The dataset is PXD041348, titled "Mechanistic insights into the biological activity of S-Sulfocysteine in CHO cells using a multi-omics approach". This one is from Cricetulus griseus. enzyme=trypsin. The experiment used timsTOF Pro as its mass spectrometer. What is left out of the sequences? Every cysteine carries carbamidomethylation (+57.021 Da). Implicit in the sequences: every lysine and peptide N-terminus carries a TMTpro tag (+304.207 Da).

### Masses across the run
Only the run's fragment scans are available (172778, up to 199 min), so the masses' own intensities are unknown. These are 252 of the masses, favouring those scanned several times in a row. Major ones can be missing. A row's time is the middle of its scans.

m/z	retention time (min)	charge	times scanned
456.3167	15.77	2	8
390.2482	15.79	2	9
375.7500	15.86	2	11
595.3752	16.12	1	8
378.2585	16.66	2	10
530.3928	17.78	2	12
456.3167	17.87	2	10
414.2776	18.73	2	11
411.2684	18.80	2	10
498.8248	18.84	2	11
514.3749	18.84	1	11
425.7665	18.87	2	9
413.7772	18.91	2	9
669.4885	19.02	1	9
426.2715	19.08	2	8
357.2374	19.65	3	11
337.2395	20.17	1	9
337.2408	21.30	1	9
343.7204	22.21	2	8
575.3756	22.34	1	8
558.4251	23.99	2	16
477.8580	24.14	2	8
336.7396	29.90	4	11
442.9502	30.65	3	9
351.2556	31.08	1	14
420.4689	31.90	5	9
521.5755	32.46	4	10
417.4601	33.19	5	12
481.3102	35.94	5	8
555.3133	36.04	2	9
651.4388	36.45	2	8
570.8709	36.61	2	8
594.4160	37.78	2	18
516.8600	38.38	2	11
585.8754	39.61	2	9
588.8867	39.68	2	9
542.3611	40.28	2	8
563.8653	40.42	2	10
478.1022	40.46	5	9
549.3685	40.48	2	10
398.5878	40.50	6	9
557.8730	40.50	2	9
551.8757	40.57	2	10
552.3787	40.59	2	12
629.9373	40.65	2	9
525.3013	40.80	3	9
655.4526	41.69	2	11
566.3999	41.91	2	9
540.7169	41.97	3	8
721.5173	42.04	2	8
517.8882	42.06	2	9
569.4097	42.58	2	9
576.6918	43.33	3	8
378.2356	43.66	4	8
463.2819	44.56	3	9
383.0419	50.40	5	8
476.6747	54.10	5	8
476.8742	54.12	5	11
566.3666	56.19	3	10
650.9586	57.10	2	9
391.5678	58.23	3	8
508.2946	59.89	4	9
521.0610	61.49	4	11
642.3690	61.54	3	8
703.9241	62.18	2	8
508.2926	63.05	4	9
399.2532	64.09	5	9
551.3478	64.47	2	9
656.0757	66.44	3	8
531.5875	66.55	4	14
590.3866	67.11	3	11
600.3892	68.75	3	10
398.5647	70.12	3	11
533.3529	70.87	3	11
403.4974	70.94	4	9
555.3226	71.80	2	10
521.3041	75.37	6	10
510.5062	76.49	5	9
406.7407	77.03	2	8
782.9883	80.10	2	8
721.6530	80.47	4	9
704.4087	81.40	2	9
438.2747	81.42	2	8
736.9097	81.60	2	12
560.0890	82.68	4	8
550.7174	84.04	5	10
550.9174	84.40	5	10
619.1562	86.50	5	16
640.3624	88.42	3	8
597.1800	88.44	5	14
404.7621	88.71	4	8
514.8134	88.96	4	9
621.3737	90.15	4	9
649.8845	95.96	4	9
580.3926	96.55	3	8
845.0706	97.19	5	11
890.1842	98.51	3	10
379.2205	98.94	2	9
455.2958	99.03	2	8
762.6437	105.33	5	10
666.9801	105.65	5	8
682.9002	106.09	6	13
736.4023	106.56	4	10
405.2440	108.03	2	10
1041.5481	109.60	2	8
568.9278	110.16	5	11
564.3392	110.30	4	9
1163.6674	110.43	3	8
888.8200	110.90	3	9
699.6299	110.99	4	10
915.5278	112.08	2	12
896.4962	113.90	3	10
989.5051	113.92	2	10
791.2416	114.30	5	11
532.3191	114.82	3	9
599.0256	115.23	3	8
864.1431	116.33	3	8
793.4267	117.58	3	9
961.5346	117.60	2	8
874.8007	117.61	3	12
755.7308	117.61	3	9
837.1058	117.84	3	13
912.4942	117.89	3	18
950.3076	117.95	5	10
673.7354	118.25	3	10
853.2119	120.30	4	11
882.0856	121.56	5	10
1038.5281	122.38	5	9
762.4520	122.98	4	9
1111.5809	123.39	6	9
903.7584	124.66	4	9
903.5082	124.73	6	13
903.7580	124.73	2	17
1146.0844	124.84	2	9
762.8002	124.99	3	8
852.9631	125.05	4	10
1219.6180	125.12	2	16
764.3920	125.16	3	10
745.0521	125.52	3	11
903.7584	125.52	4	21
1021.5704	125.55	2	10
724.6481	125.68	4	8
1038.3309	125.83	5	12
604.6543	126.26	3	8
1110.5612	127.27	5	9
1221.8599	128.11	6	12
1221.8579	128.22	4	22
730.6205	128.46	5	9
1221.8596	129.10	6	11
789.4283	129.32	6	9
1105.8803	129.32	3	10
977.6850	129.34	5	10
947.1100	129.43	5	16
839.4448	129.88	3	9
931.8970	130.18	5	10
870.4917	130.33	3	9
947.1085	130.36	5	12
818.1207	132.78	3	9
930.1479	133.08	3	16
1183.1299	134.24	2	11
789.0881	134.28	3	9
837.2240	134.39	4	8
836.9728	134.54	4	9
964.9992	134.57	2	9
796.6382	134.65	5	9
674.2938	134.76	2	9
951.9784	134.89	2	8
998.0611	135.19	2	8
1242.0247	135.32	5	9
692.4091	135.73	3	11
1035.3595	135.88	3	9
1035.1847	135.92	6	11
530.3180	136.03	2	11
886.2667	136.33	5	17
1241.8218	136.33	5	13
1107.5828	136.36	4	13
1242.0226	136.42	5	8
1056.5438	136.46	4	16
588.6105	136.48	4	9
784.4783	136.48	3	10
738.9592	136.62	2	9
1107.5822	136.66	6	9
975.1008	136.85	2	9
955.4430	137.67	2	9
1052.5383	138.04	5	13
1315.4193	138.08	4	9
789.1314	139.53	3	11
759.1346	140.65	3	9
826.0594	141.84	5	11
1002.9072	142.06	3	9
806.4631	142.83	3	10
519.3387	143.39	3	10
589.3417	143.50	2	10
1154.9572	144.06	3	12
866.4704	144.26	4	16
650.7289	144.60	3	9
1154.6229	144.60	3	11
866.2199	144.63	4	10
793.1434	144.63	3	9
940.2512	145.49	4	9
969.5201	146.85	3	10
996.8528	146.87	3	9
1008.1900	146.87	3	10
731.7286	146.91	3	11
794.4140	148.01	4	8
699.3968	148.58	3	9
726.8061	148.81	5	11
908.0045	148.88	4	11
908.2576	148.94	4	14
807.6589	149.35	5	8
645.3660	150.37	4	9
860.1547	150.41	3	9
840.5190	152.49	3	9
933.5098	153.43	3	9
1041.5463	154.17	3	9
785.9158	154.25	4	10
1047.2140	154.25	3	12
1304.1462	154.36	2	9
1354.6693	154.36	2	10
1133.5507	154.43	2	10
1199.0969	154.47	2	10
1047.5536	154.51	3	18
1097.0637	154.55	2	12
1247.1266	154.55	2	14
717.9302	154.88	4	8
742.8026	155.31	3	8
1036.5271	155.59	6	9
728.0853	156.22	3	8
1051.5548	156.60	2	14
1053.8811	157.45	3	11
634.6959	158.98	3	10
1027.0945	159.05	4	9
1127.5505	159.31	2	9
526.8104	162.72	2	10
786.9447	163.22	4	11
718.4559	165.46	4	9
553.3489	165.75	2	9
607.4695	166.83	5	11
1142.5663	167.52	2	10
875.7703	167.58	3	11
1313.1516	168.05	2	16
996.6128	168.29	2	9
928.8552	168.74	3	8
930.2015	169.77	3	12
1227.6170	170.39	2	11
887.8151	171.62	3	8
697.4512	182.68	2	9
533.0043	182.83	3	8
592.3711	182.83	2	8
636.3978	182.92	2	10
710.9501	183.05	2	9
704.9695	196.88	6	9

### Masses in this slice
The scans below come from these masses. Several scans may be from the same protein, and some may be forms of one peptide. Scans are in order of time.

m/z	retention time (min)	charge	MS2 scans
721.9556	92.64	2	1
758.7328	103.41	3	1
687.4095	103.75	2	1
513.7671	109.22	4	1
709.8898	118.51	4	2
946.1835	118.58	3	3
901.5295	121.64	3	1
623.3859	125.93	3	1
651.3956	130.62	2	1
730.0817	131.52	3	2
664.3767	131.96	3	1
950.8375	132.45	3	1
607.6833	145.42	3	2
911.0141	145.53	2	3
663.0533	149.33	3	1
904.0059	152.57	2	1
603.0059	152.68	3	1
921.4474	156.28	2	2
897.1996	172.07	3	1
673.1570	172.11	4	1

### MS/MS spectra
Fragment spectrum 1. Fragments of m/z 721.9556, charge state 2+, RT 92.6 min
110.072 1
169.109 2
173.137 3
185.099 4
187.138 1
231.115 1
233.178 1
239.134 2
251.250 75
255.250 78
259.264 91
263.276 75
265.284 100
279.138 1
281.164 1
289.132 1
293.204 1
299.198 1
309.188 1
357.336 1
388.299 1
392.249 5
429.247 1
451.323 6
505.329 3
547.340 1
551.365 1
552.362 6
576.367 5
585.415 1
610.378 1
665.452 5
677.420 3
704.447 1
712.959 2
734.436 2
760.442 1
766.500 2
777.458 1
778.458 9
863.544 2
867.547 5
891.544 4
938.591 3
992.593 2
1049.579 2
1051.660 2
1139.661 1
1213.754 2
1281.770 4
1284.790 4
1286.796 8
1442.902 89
Annotated peaks:
mz,ion
451.323,y1 +K
552.362,y2 +T
665.452,y3 +L
766.500,y4 +T
867.547,y5 +T
938.591,y6 +A
1051.660,y7 +L
392.249,b1 +S
505.329,b2 +L
576.367,b3 +A
677.420,b4 +T
778.458,b5 +T
891.544,b6 +L
992.593,b7 +T
760.442,b5-H2O
712.959,precursor-H2O++
1442.902,precursor
ID: SLATTLTK
Estimated probability: 90%
Protein: Coatomer subunit beta (Copb1, A0A8C2MCC1)

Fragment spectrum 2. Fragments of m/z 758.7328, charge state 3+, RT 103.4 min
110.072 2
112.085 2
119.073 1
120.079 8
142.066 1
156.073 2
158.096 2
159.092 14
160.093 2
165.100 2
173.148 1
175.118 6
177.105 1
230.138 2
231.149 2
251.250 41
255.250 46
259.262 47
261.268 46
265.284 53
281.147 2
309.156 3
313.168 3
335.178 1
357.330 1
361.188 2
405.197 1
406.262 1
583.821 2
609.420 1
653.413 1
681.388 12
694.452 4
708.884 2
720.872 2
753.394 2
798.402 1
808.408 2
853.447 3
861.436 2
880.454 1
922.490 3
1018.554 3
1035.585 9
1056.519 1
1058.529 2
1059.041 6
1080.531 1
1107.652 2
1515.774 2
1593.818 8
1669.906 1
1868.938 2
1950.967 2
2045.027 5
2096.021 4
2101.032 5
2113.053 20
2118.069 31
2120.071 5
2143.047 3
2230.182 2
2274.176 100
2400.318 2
Annotated peaks:
mz,ion
175.118,y1 +R
694.452,y3 +SK
1035.585,y6 +PED
583.821,y7++ +M
1593.818,y11
861.436,y12++ +Q
1868.938,y13 +F
406.262,b1 +T
681.388,b3 +FQ
922.490,b6 +PGS
1018.554,y6-NH3
2274.176,precursor
120.079,immonium F
159.092,immonium W
ID: TFQPGSWMPEDSKR
Estimated probability: 90%
Protein: Mimitin, mitochondrial (Ndufaf2, G3GV17)

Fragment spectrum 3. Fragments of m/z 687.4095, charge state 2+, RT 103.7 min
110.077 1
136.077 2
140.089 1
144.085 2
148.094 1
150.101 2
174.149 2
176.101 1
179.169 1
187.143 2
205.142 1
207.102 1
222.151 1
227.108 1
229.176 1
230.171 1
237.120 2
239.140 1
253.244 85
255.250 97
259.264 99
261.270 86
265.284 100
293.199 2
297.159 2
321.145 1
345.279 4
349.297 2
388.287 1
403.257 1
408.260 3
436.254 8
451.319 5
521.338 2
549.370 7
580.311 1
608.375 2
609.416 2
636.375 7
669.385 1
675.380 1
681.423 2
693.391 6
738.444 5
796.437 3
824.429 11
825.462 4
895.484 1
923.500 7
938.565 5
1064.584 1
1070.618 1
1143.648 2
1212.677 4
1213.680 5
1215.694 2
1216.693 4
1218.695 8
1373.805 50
Annotated peaks:
mz,ion
451.319,y1 +K
681.423,y3 +MV
738.444,y4 +G
938.565,y6 +LS
436.254,b1 +M
636.375,b3 +LS
693.391,b4 +G
824.429,b5 +M
923.500,b6 +V
675.380,b4-H2O
408.260,a1
521.338,a2
608.375,a3
796.437,a5
1373.805,precursor
ID: MLSGMVK
Estimated probability: 90%
Protein: Lysine--tRNA ligase (KARS1, P37879)

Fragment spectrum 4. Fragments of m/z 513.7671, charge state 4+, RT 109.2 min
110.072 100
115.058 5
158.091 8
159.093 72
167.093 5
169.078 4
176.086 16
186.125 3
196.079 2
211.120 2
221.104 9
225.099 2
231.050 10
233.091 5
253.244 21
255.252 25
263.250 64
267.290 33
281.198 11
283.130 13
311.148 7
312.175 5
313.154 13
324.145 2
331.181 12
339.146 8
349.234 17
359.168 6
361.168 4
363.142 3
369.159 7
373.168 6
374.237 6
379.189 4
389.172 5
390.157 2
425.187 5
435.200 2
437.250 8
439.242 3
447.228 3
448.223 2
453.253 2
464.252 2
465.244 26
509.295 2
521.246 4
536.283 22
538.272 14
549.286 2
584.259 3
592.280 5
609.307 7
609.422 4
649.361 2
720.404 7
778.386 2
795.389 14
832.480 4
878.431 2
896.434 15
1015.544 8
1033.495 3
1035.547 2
Annotated peaks:
mz,ion
312.175,y2 +HR
538.272,y4 +PE
609.307,y5 +A
795.389,y6 +W
896.434,y7 +T
1033.495,y8 +H
465.244,b1 +C
536.283,b2 +A
649.361,b3 +L
720.404,b4 +A
158.091,y1-NH3
521.246,y4-NH3
592.280,y5-NH3
878.431,y7-H2O
437.250,a1
324.145,internal WH
359.168,internal TWA
435.200,internal APEH
110.072,immonium H
159.093,immonium W
ID: CALALWHTWAPEHR
Estimated probability: 99%
Protein: procollagen-proline 3-dioxygenase (P3h3, A0A8C2LBU3)

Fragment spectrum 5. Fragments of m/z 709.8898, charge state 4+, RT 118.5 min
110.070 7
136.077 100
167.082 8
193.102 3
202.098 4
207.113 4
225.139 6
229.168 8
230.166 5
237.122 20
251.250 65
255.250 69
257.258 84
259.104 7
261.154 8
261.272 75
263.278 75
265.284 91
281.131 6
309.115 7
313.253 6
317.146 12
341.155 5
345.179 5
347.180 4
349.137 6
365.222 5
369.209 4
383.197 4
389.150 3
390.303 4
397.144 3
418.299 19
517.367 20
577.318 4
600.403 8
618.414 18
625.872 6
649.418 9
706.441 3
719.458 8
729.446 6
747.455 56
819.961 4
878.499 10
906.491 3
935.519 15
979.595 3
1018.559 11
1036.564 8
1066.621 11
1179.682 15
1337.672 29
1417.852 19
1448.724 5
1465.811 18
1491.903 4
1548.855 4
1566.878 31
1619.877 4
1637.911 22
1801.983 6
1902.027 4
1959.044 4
Annotated peaks:
mz,ion
649.418,y3 +PTK
979.595,y6 +SSR
1066.621,y7 +S
625.872,y9++ +AL
1465.811,y11 +QS
1566.878,y12 +T
1637.911,y13 +A
1902.027,y15 +TY
1959.044,y16 +G
418.299,b1 +L
517.367,b2 +V
618.414,b3 +T
747.455,b4 +E
878.499,b5 +M
935.519,b6 +G
1036.564,b7 +T
1548.855,y12-H2O
600.403,b3-H2O
729.446,b4-H2O
1018.559,b7-H2O
390.303,a1
719.458,a4
317.146,internal TQS
136.077,immonium Y
ID: LVTEMGTYATQSALSSSRPTK
Estimated probability: 99%
Protein: Coatomer subunit beta (Copb1, A0A8C2MCC1)

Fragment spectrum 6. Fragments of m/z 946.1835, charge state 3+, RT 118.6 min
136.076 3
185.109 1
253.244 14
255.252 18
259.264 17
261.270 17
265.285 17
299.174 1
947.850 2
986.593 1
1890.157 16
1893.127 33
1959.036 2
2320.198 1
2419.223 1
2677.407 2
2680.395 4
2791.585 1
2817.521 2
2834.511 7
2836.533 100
Annotated peaks:
mz,ion
1959.036,y16
2320.198,y19 +TEM
2419.223,y20 +V
2836.533,precursor
136.076,immonium Y
ID: LVTEMGTYATQSALSSSRPTK
Estimated probability: 60%
Other candidates: something else (confidence 40%)
Protein: Coatomer subunit beta (Copb1, A0A8C2MCC1), if the peptide is right

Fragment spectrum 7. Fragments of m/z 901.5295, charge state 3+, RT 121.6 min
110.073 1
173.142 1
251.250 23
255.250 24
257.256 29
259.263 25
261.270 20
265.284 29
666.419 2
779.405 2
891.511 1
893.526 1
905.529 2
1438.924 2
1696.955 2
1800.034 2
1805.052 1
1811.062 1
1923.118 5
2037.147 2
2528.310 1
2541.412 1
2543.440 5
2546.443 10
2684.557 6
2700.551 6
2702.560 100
Annotated peaks:
mz,ion
666.419,y3 +SQK
893.526,y5 +NL
1438.924,y7 +KI
1811.062,y11
779.405,b5
1696.955,b11
905.529,b12++ +I
2037.147,b14 +NL
2702.560,precursor
ID: SQGMALSLGDKINLSQK
Estimated probability: 90%
Protein: Coatomer subunit beta (Copb1, A0A8C2MCC1)

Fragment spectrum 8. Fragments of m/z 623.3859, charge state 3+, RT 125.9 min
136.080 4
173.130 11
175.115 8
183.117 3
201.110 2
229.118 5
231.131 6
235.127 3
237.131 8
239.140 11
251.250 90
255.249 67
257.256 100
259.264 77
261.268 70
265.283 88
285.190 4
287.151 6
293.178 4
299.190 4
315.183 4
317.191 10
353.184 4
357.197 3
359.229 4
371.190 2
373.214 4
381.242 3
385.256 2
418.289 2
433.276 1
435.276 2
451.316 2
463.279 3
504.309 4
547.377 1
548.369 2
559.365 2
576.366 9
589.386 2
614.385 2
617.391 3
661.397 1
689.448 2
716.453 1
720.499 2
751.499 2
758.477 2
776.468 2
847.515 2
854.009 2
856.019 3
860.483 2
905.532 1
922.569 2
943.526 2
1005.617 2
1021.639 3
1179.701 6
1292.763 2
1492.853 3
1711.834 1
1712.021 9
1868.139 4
Annotated peaks:
mz,ion
175.115,y1 +R
720.499,y3 +KL
922.569,y5 +SD
1021.639,y6 +V
1179.701,y8 +SA
1292.763,y9 +I
463.279,b2 +AS
576.366,b3 +L
689.448,b4 +I
776.468,b5 +S
847.515,b6 +A
905.532,y5-NH3
758.477,b5-H2O
548.369,a3
617.391,precursor-H2O+++
1868.139,precursor
ID: ASLISAVSDKLR
Estimated probability: 90%
Protein: Tumor susceptibility protein (H671_3g9447, A0A061I931)

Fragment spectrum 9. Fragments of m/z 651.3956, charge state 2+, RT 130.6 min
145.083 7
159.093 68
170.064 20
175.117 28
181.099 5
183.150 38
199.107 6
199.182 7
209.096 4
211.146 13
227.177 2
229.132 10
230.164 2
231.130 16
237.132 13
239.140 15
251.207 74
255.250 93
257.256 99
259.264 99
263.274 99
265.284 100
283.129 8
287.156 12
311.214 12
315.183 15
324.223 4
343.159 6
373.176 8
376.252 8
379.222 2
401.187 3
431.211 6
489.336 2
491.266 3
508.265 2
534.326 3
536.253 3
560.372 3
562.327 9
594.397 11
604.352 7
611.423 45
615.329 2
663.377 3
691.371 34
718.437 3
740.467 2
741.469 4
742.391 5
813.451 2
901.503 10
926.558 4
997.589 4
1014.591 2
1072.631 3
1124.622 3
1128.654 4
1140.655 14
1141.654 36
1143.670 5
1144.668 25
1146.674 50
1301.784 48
Annotated peaks:
mz,ion
175.117,y1 +R
611.423,y5
740.467,y6 +E
926.558,y7 +W
376.252,b1 +A
562.327,b2 +W
691.371,b3 +E
901.503,b5 +PL
1014.591,b6 +L
594.397,y5-NH3
534.326,a2
663.377,a3
1301.784,precursor
159.093,immonium W
ID: AWEPLLLR
Estimated probability: 99%
Protein: procollagen-proline 3-dioxygenase (P3h3, A0A8C2LBU3)

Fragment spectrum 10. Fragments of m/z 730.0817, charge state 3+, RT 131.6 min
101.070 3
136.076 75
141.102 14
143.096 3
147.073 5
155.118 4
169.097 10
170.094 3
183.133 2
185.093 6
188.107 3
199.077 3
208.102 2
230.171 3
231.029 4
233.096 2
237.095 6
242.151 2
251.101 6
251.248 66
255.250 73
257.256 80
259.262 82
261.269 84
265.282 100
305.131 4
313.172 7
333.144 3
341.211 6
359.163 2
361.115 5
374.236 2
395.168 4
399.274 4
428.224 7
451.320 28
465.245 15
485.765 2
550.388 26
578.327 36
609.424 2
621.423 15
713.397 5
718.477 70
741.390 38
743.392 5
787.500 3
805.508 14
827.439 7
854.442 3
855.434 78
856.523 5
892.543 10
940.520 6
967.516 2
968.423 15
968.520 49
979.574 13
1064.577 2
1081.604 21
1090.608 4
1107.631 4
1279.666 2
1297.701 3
Annotated peaks:
mz,ion
451.320,y1 +K
550.388,y2 +V
621.423,y3 +A
718.477,y4 +P
805.508,y5 +S
892.543,y6 +S
979.574,y7 +S
1107.631,y8 +Q
465.245,b1 +C
578.327,b2 +I
741.390,b3 +Y
855.434,b4 +N
968.520,b5 +L
1081.604,b6 +L
787.500,y5-H2O
1090.608,y8-NH3
1064.577,b6-NH3
1279.666,b8-NH3
713.397,a3
827.439,a4
940.520,a5
141.102,internal PA-CO
169.097,internal PA
185.093,internal SP
242.151,internal LQ
101.070,immonium Q
136.076,immonium Y
ID: CIYNLLQSSSPAVK
Estimated probability: 99%
Protein: Coatomer subunit beta (Copb1, A0A8C2MCC1)

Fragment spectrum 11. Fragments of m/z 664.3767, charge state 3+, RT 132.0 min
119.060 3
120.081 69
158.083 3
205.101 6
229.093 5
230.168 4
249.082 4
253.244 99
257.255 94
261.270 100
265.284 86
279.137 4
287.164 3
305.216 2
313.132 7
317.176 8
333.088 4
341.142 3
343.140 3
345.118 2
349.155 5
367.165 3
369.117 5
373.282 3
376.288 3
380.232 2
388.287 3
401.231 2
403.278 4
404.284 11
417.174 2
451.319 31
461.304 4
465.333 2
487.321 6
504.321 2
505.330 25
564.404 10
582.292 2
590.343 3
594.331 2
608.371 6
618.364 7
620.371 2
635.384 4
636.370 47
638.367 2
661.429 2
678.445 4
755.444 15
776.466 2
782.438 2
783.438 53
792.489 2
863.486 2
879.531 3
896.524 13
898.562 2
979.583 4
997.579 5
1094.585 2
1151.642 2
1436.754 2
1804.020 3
Annotated peaks:
mz,ion
451.319,y1 +K
564.404,y2 +I
678.445,y3 +N
792.489,y4 +N
404.284,b1 +V
505.330,b2 +T
636.370,b3 +M
783.438,b4 +F
896.524,b5 +L
997.579,b6 +T
487.321,b2-H2O
618.364,b3-H2O
1094.585,b7-H2O
376.288,a1
608.371,a3
755.444,a4
120.081,immonium F
305.216,intact tag
ID: VTMFLTDSNNIK
Estimated probability: 99%
Protein: Lysine--tRNA ligase (KARS1, P37879)

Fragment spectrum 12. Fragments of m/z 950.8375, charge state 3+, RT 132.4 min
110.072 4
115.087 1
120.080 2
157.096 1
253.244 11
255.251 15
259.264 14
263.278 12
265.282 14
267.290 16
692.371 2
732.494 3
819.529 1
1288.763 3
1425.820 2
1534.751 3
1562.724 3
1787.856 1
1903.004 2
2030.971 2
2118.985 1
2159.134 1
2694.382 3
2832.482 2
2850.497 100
Annotated peaks:
mz,ion
732.494,y4
819.529,y5 +S
1288.763,y9
1425.820,y10 +H
2159.134,y16
692.371,b3 +CIN
1787.856,b12
2850.497,precursor
110.072,immonium H
120.080,immonium F
ID: CINPTFICDHPQIMSPLAK
Estimated probability: 90%
Protein: Lysine--tRNA ligase (KARS1, P37879)

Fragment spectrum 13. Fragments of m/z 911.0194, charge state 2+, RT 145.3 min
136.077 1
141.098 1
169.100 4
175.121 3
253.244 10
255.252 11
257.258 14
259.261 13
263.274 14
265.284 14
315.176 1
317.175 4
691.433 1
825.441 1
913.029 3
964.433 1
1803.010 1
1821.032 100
Annotated peaks:
mz,ion
175.121,y1 +R
825.441,b6
1821.032,precursor
136.077,immonium Y
ID: AYSAGAWAPAVALLR
Estimated probability: 60%
Other candidates: something else (confidence 40%)
Protein: procollagen-proline 3-dioxygenase (P3h3, A0A8C2LBU3), if the peptide is right

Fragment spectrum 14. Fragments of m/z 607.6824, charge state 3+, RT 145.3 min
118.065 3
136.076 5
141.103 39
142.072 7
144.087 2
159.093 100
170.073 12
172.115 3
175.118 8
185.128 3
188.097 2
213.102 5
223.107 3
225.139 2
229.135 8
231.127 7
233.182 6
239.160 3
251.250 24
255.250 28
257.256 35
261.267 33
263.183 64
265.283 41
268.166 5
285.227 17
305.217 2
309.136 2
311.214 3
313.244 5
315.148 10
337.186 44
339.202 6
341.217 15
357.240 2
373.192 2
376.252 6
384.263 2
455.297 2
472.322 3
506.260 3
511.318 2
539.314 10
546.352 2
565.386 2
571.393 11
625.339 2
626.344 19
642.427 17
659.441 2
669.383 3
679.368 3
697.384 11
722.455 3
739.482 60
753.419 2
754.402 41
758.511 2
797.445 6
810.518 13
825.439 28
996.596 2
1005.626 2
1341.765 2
Annotated peaks:
mz,ion
175.118,y1 +R
472.322,y4 +ALL
571.393,y5 +V
642.427,y6 +A
739.482,y7 +P
810.518,y8 +A
996.596,y9 +W
376.252,b1 +A
539.314,b2 +Y
626.344,b3 +S
697.384,b4 +A
754.402,b5 +G
825.439,b6 +A
384.263,y3-NH3
455.297,y4-NH3
722.455,y7-NH3
679.368,b4-H2O
511.318,a2
669.383,a4
797.445,a6
185.128,internal AL
268.166,internal PAV
339.202,internal APAV
136.076,immonium Y
159.093,immonium W
ID: AYSAGAWAPAVALLR
Estimated probability: 99%
Protein: procollagen-proline 3-dioxygenase (P3h3, A0A8C2LBU3)

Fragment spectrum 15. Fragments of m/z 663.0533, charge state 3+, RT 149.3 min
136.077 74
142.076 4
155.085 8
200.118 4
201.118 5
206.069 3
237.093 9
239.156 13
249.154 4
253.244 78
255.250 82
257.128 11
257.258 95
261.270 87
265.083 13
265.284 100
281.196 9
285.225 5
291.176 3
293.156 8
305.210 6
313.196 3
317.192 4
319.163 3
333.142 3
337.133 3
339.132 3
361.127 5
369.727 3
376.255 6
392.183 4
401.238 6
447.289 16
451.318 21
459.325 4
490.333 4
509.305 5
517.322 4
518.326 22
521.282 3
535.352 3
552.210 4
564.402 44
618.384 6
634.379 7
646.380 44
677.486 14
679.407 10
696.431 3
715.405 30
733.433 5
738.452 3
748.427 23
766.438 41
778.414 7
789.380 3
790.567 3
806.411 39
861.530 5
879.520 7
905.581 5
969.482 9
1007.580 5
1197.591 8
Annotated peaks:
mz,ion
451.318,y1 +K
564.402,y2 +I
677.486,y3 +I
790.567,y4 +L
905.581,y5 +D
376.255,b1 +A
447.289,b2 +A
518.326,b3 +A
646.380,b4 +Q
806.411,b5 +C
969.482,b6 +Y
1197.591,b8 +ID
789.380,b5-NH3
490.333,a3
618.384,a4
778.414,a5
392.183,internal YID
552.210,internal CYID
136.077,immonium Y
ID: AAAQCYIDLIIK
Estimated probability: 99%
Protein: Coatomer subunit beta (Copb1, A0A8C2MCC1)

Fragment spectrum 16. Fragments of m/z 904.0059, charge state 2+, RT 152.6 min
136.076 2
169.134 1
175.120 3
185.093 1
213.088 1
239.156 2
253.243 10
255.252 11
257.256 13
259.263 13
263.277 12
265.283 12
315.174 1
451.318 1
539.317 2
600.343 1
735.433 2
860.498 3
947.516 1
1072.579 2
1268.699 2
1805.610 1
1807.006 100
Annotated peaks:
mz,ion
175.120,y1 +R
600.343,y5
860.498,y7 +FI
1072.579,y9 +PD
1268.699,y11 +PV
539.317,b2 +SF
735.433,b4 +PV
947.516,b6 +PD
1807.006,precursor
ID: SFPVPDFIPSQLR
Estimated probability: 90%
Protein: procollagen-proline 3-dioxygenase (P3h3, A0A8C2LBU3)

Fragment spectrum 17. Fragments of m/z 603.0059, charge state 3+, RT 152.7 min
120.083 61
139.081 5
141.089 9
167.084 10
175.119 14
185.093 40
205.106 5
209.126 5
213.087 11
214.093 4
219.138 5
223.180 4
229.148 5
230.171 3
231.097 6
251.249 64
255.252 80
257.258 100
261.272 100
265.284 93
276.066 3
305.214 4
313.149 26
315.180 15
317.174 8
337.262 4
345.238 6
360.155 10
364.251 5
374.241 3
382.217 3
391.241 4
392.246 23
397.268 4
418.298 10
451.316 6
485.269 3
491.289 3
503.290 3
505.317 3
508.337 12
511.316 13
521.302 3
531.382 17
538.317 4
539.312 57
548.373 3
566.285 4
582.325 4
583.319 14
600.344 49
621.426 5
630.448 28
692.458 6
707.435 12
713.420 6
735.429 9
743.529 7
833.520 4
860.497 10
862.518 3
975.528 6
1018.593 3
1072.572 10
The same neutral mass as scan 16, in a different charge state and at about the same time. Shared peaks include scan 16's b2, b4, y1, y5, y7 and y9.
Annotated peaks:
mz,ion
175.119,y1 +R
503.290,y4 +SQL
600.344,y5 +P
713.420,y6 +I
860.497,y7 +F
975.528,y8 +D
1072.572,y9 +P
392.246,b1 +S
539.312,b2 +F
735.429,b4 +PV
582.325,y5-H2O
583.319,y5-NH3
521.302,b2-H2O
364.251,a1
511.316,a2
707.435,a4
313.149,internal PSQ
360.155,internal PDF
120.083,immonium F
305.214,intact tag
ID: SFPVPDFIPSQLR
Estimated probability: 99%
Protein: procollagen-proline 3-dioxygenase (P3h3, A0A8C2LBU3)

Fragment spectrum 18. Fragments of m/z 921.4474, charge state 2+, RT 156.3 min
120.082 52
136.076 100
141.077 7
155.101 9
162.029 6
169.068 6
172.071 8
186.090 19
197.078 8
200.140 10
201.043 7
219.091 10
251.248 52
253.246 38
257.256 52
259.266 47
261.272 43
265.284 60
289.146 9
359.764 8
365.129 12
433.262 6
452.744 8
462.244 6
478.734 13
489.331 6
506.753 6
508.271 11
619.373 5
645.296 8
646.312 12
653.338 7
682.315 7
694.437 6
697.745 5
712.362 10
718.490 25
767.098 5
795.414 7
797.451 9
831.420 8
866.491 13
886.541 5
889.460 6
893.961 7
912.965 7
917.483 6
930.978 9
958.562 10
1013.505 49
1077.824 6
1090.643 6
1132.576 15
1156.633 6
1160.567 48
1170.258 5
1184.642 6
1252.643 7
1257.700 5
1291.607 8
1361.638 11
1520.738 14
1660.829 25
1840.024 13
Annotated peaks:
mz,ion
682.315,y6
489.331,b2 +AL
1013.505,b7
1160.567,b8 +F
1291.607,b9 +M
1660.829,b13
1132.576,a8
365.129,internal CGF
120.082,immonium F
136.076,immonium Y
ID: ALSGYCGFMAANLY
Estimated probability: 40%
Other candidates: something else (confidence 60%)
Protein: Coatomer subunit beta (Copb1, A0A8C2MCC1), if the peptide is right

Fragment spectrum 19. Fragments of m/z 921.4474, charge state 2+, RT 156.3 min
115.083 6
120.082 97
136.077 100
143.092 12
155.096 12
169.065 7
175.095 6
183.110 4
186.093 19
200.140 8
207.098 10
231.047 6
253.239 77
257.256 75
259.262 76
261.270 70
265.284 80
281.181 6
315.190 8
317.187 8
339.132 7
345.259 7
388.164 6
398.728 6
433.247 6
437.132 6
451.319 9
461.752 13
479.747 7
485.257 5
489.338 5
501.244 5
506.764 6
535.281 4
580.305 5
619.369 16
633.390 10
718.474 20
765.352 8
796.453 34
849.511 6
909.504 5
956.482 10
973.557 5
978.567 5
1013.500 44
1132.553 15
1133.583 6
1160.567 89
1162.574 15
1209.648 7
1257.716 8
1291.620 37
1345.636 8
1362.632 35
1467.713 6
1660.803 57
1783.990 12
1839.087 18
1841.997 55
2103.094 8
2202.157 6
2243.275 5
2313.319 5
Annotated peaks:
mz,ion
489.338,b2 +AL
633.390,b4 +SG
796.453,b5 +Y
956.482,b6 +C
1013.500,b7 +G
1160.567,b8 +F
1291.620,b9 +M
1362.632,b10 +A
1660.803,b13 +ANL
388.164,internal MAAN
120.082,immonium F
136.077,immonium Y
ID: ALSGYCGFMAANLY
Estimated probability: 99%
Protein: Coatomer subunit beta (Copb1, A0A8C2MCC1)

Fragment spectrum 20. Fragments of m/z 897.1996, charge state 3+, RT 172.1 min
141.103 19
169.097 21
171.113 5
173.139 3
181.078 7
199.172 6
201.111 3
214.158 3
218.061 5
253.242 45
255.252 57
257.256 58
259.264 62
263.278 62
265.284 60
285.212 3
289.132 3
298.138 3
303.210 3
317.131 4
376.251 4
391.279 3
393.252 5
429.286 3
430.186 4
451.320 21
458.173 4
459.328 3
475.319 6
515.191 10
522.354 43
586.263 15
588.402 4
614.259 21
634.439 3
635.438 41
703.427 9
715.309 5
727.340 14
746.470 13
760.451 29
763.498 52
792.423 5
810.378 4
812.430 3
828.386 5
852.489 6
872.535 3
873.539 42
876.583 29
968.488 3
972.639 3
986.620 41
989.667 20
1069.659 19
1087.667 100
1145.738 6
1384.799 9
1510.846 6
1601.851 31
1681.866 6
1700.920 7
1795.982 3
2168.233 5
Annotated peaks:
mz,ion
451.320,y1 +K
522.354,y2 +A
635.438,y3 +L
763.498,y4 +Q
876.583,y5 +L
989.667,y6 +L
852.489,y13++
376.251,b1 +A
475.319,b2 +V
588.402,b3 +L
703.427,b4 +D
760.451,b5 +G
873.539,b6 +L
986.620,b7 +L
1087.667,b8 +T
1384.799,b11 +PAE
1601.851,b13 +CG
1700.920,b14 +V
2168.233,b18
746.470,y4-NH3
972.639,y6-NH3
1069.659,b8-H2O
1795.982,b15-H2O
141.103,internal PA-CO
169.097,internal PA
171.113,internal GL
218.061,internal CG
298.138,internal PAE
458.173,internal PAEC
515.191,internal PAECG
614.259,internal PAECGV
ID: AVLDGLLTPAECGVLLQLAK
Estimated probability: 99%
Protein: procollagen-proline 3-dioxygenase (P3h3, A0A8C2LBU3)

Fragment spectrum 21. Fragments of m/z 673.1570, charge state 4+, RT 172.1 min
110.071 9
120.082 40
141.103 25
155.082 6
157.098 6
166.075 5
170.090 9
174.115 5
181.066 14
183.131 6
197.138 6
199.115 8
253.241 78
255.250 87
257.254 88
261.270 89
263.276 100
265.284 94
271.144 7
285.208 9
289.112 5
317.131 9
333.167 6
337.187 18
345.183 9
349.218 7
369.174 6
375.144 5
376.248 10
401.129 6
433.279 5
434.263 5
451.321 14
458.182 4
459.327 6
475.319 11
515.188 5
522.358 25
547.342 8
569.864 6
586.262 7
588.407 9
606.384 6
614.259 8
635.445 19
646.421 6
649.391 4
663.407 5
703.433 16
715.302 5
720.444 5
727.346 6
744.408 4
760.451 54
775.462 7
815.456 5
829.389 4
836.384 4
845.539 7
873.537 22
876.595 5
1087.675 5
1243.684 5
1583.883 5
Same neutral mass as scan 20, at another charge and at about the same time. Shared peaks include scan 20's b4, b5, b6, b8, y1, y2, y3 and y5.
Annotated peaks:
mz,ion
451.321,y1 +K
522.358,y2 +A
635.445,y3 +L
876.595,y5 +LQ
376.248,b1 +A
475.319,b2 +V
588.407,b3 +L
703.433,b4 +D
760.451,b5 +G
873.537,b6 +L
1087.675,b8 +LT
845.539,a6
ID: AVLDGLLTPAECGVLLQLAK
Estimated probability: 90%
Protein: procollagen-proline 3-dioxygenase (P3h3, A0A8C2LBU3)

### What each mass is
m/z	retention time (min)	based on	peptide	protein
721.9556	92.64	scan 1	SLATTLTK	Copb1
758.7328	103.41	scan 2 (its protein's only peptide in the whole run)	TFQPGSWMPEDSKR	Ndufaf2 (rests on one peptide)
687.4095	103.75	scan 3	MLSGMVK	KARS1
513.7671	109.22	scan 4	CALALWHTWAPEHR	P3h3
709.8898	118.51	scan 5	LVTEMGTYATQSALSSSRPTK	Copb1
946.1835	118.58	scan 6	LVTEMGTYATQSALSSSRPTK (uncertain)	Copb1, if the peptide is right
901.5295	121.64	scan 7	SQGMALSLGDKINLSQK	Copb1
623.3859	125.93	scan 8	ASLISAVSDKLR	Tumor susceptibility protein (A0A061I931)
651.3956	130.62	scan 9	AWEPLLLR	P3h3
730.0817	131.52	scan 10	CIYNLLQSSSPAVK	Copb1
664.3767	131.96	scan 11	VTMFLTDSNNIK	KARS1
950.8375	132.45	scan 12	CINPTFICDHPQIMSPLAK	KARS1
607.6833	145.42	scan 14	AYSAGAWAPAVALLR	P3h3
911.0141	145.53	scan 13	AYSAGAWAPAVALLR (uncertain)	P3h3, if the peptide is right
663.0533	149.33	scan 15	AAAQCYIDLIIK	Copb1
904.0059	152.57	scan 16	SFPVPDFIPSQLR	P3h3
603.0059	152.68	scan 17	SFPVPDFIPSQLR	P3h3
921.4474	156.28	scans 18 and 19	ALSGYCGFMAANLY	Copb1
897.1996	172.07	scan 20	AVLDGLLTPAECGVLLQLAK	P3h3
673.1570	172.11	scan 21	AVLDGLLTPAECGVLLQLAK	P3h3

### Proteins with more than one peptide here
- Scans 1, 5, 7, 10, 15 and 19: 6 peptides of Coatomer subunit beta (Copb1, A0A8C2MCC1). These scans cover residues 248-261, 280-291, 514-534, 556-563, 883-896 and 933-949 of its 953 residues. Scans 6 and 18 may belong here too.
- Scans 3, 11 and 12: 3 peptides of Lysine--tRNA ligase (KARS1, P37879). These scans cover residues 357-363, 456-474 and 554-565 of its 597 residues.
- Scans 4, 9, 14, 16, 17, 20 and 21: 5 peptides of procollagen-proline 3-dioxygenase (P3h3, A0A8C2LBU3). These scans cover residues 50-64, 108-115, 306-318, 465-484 and 665-678 of its 736 residues. Scan 13 may belong here too.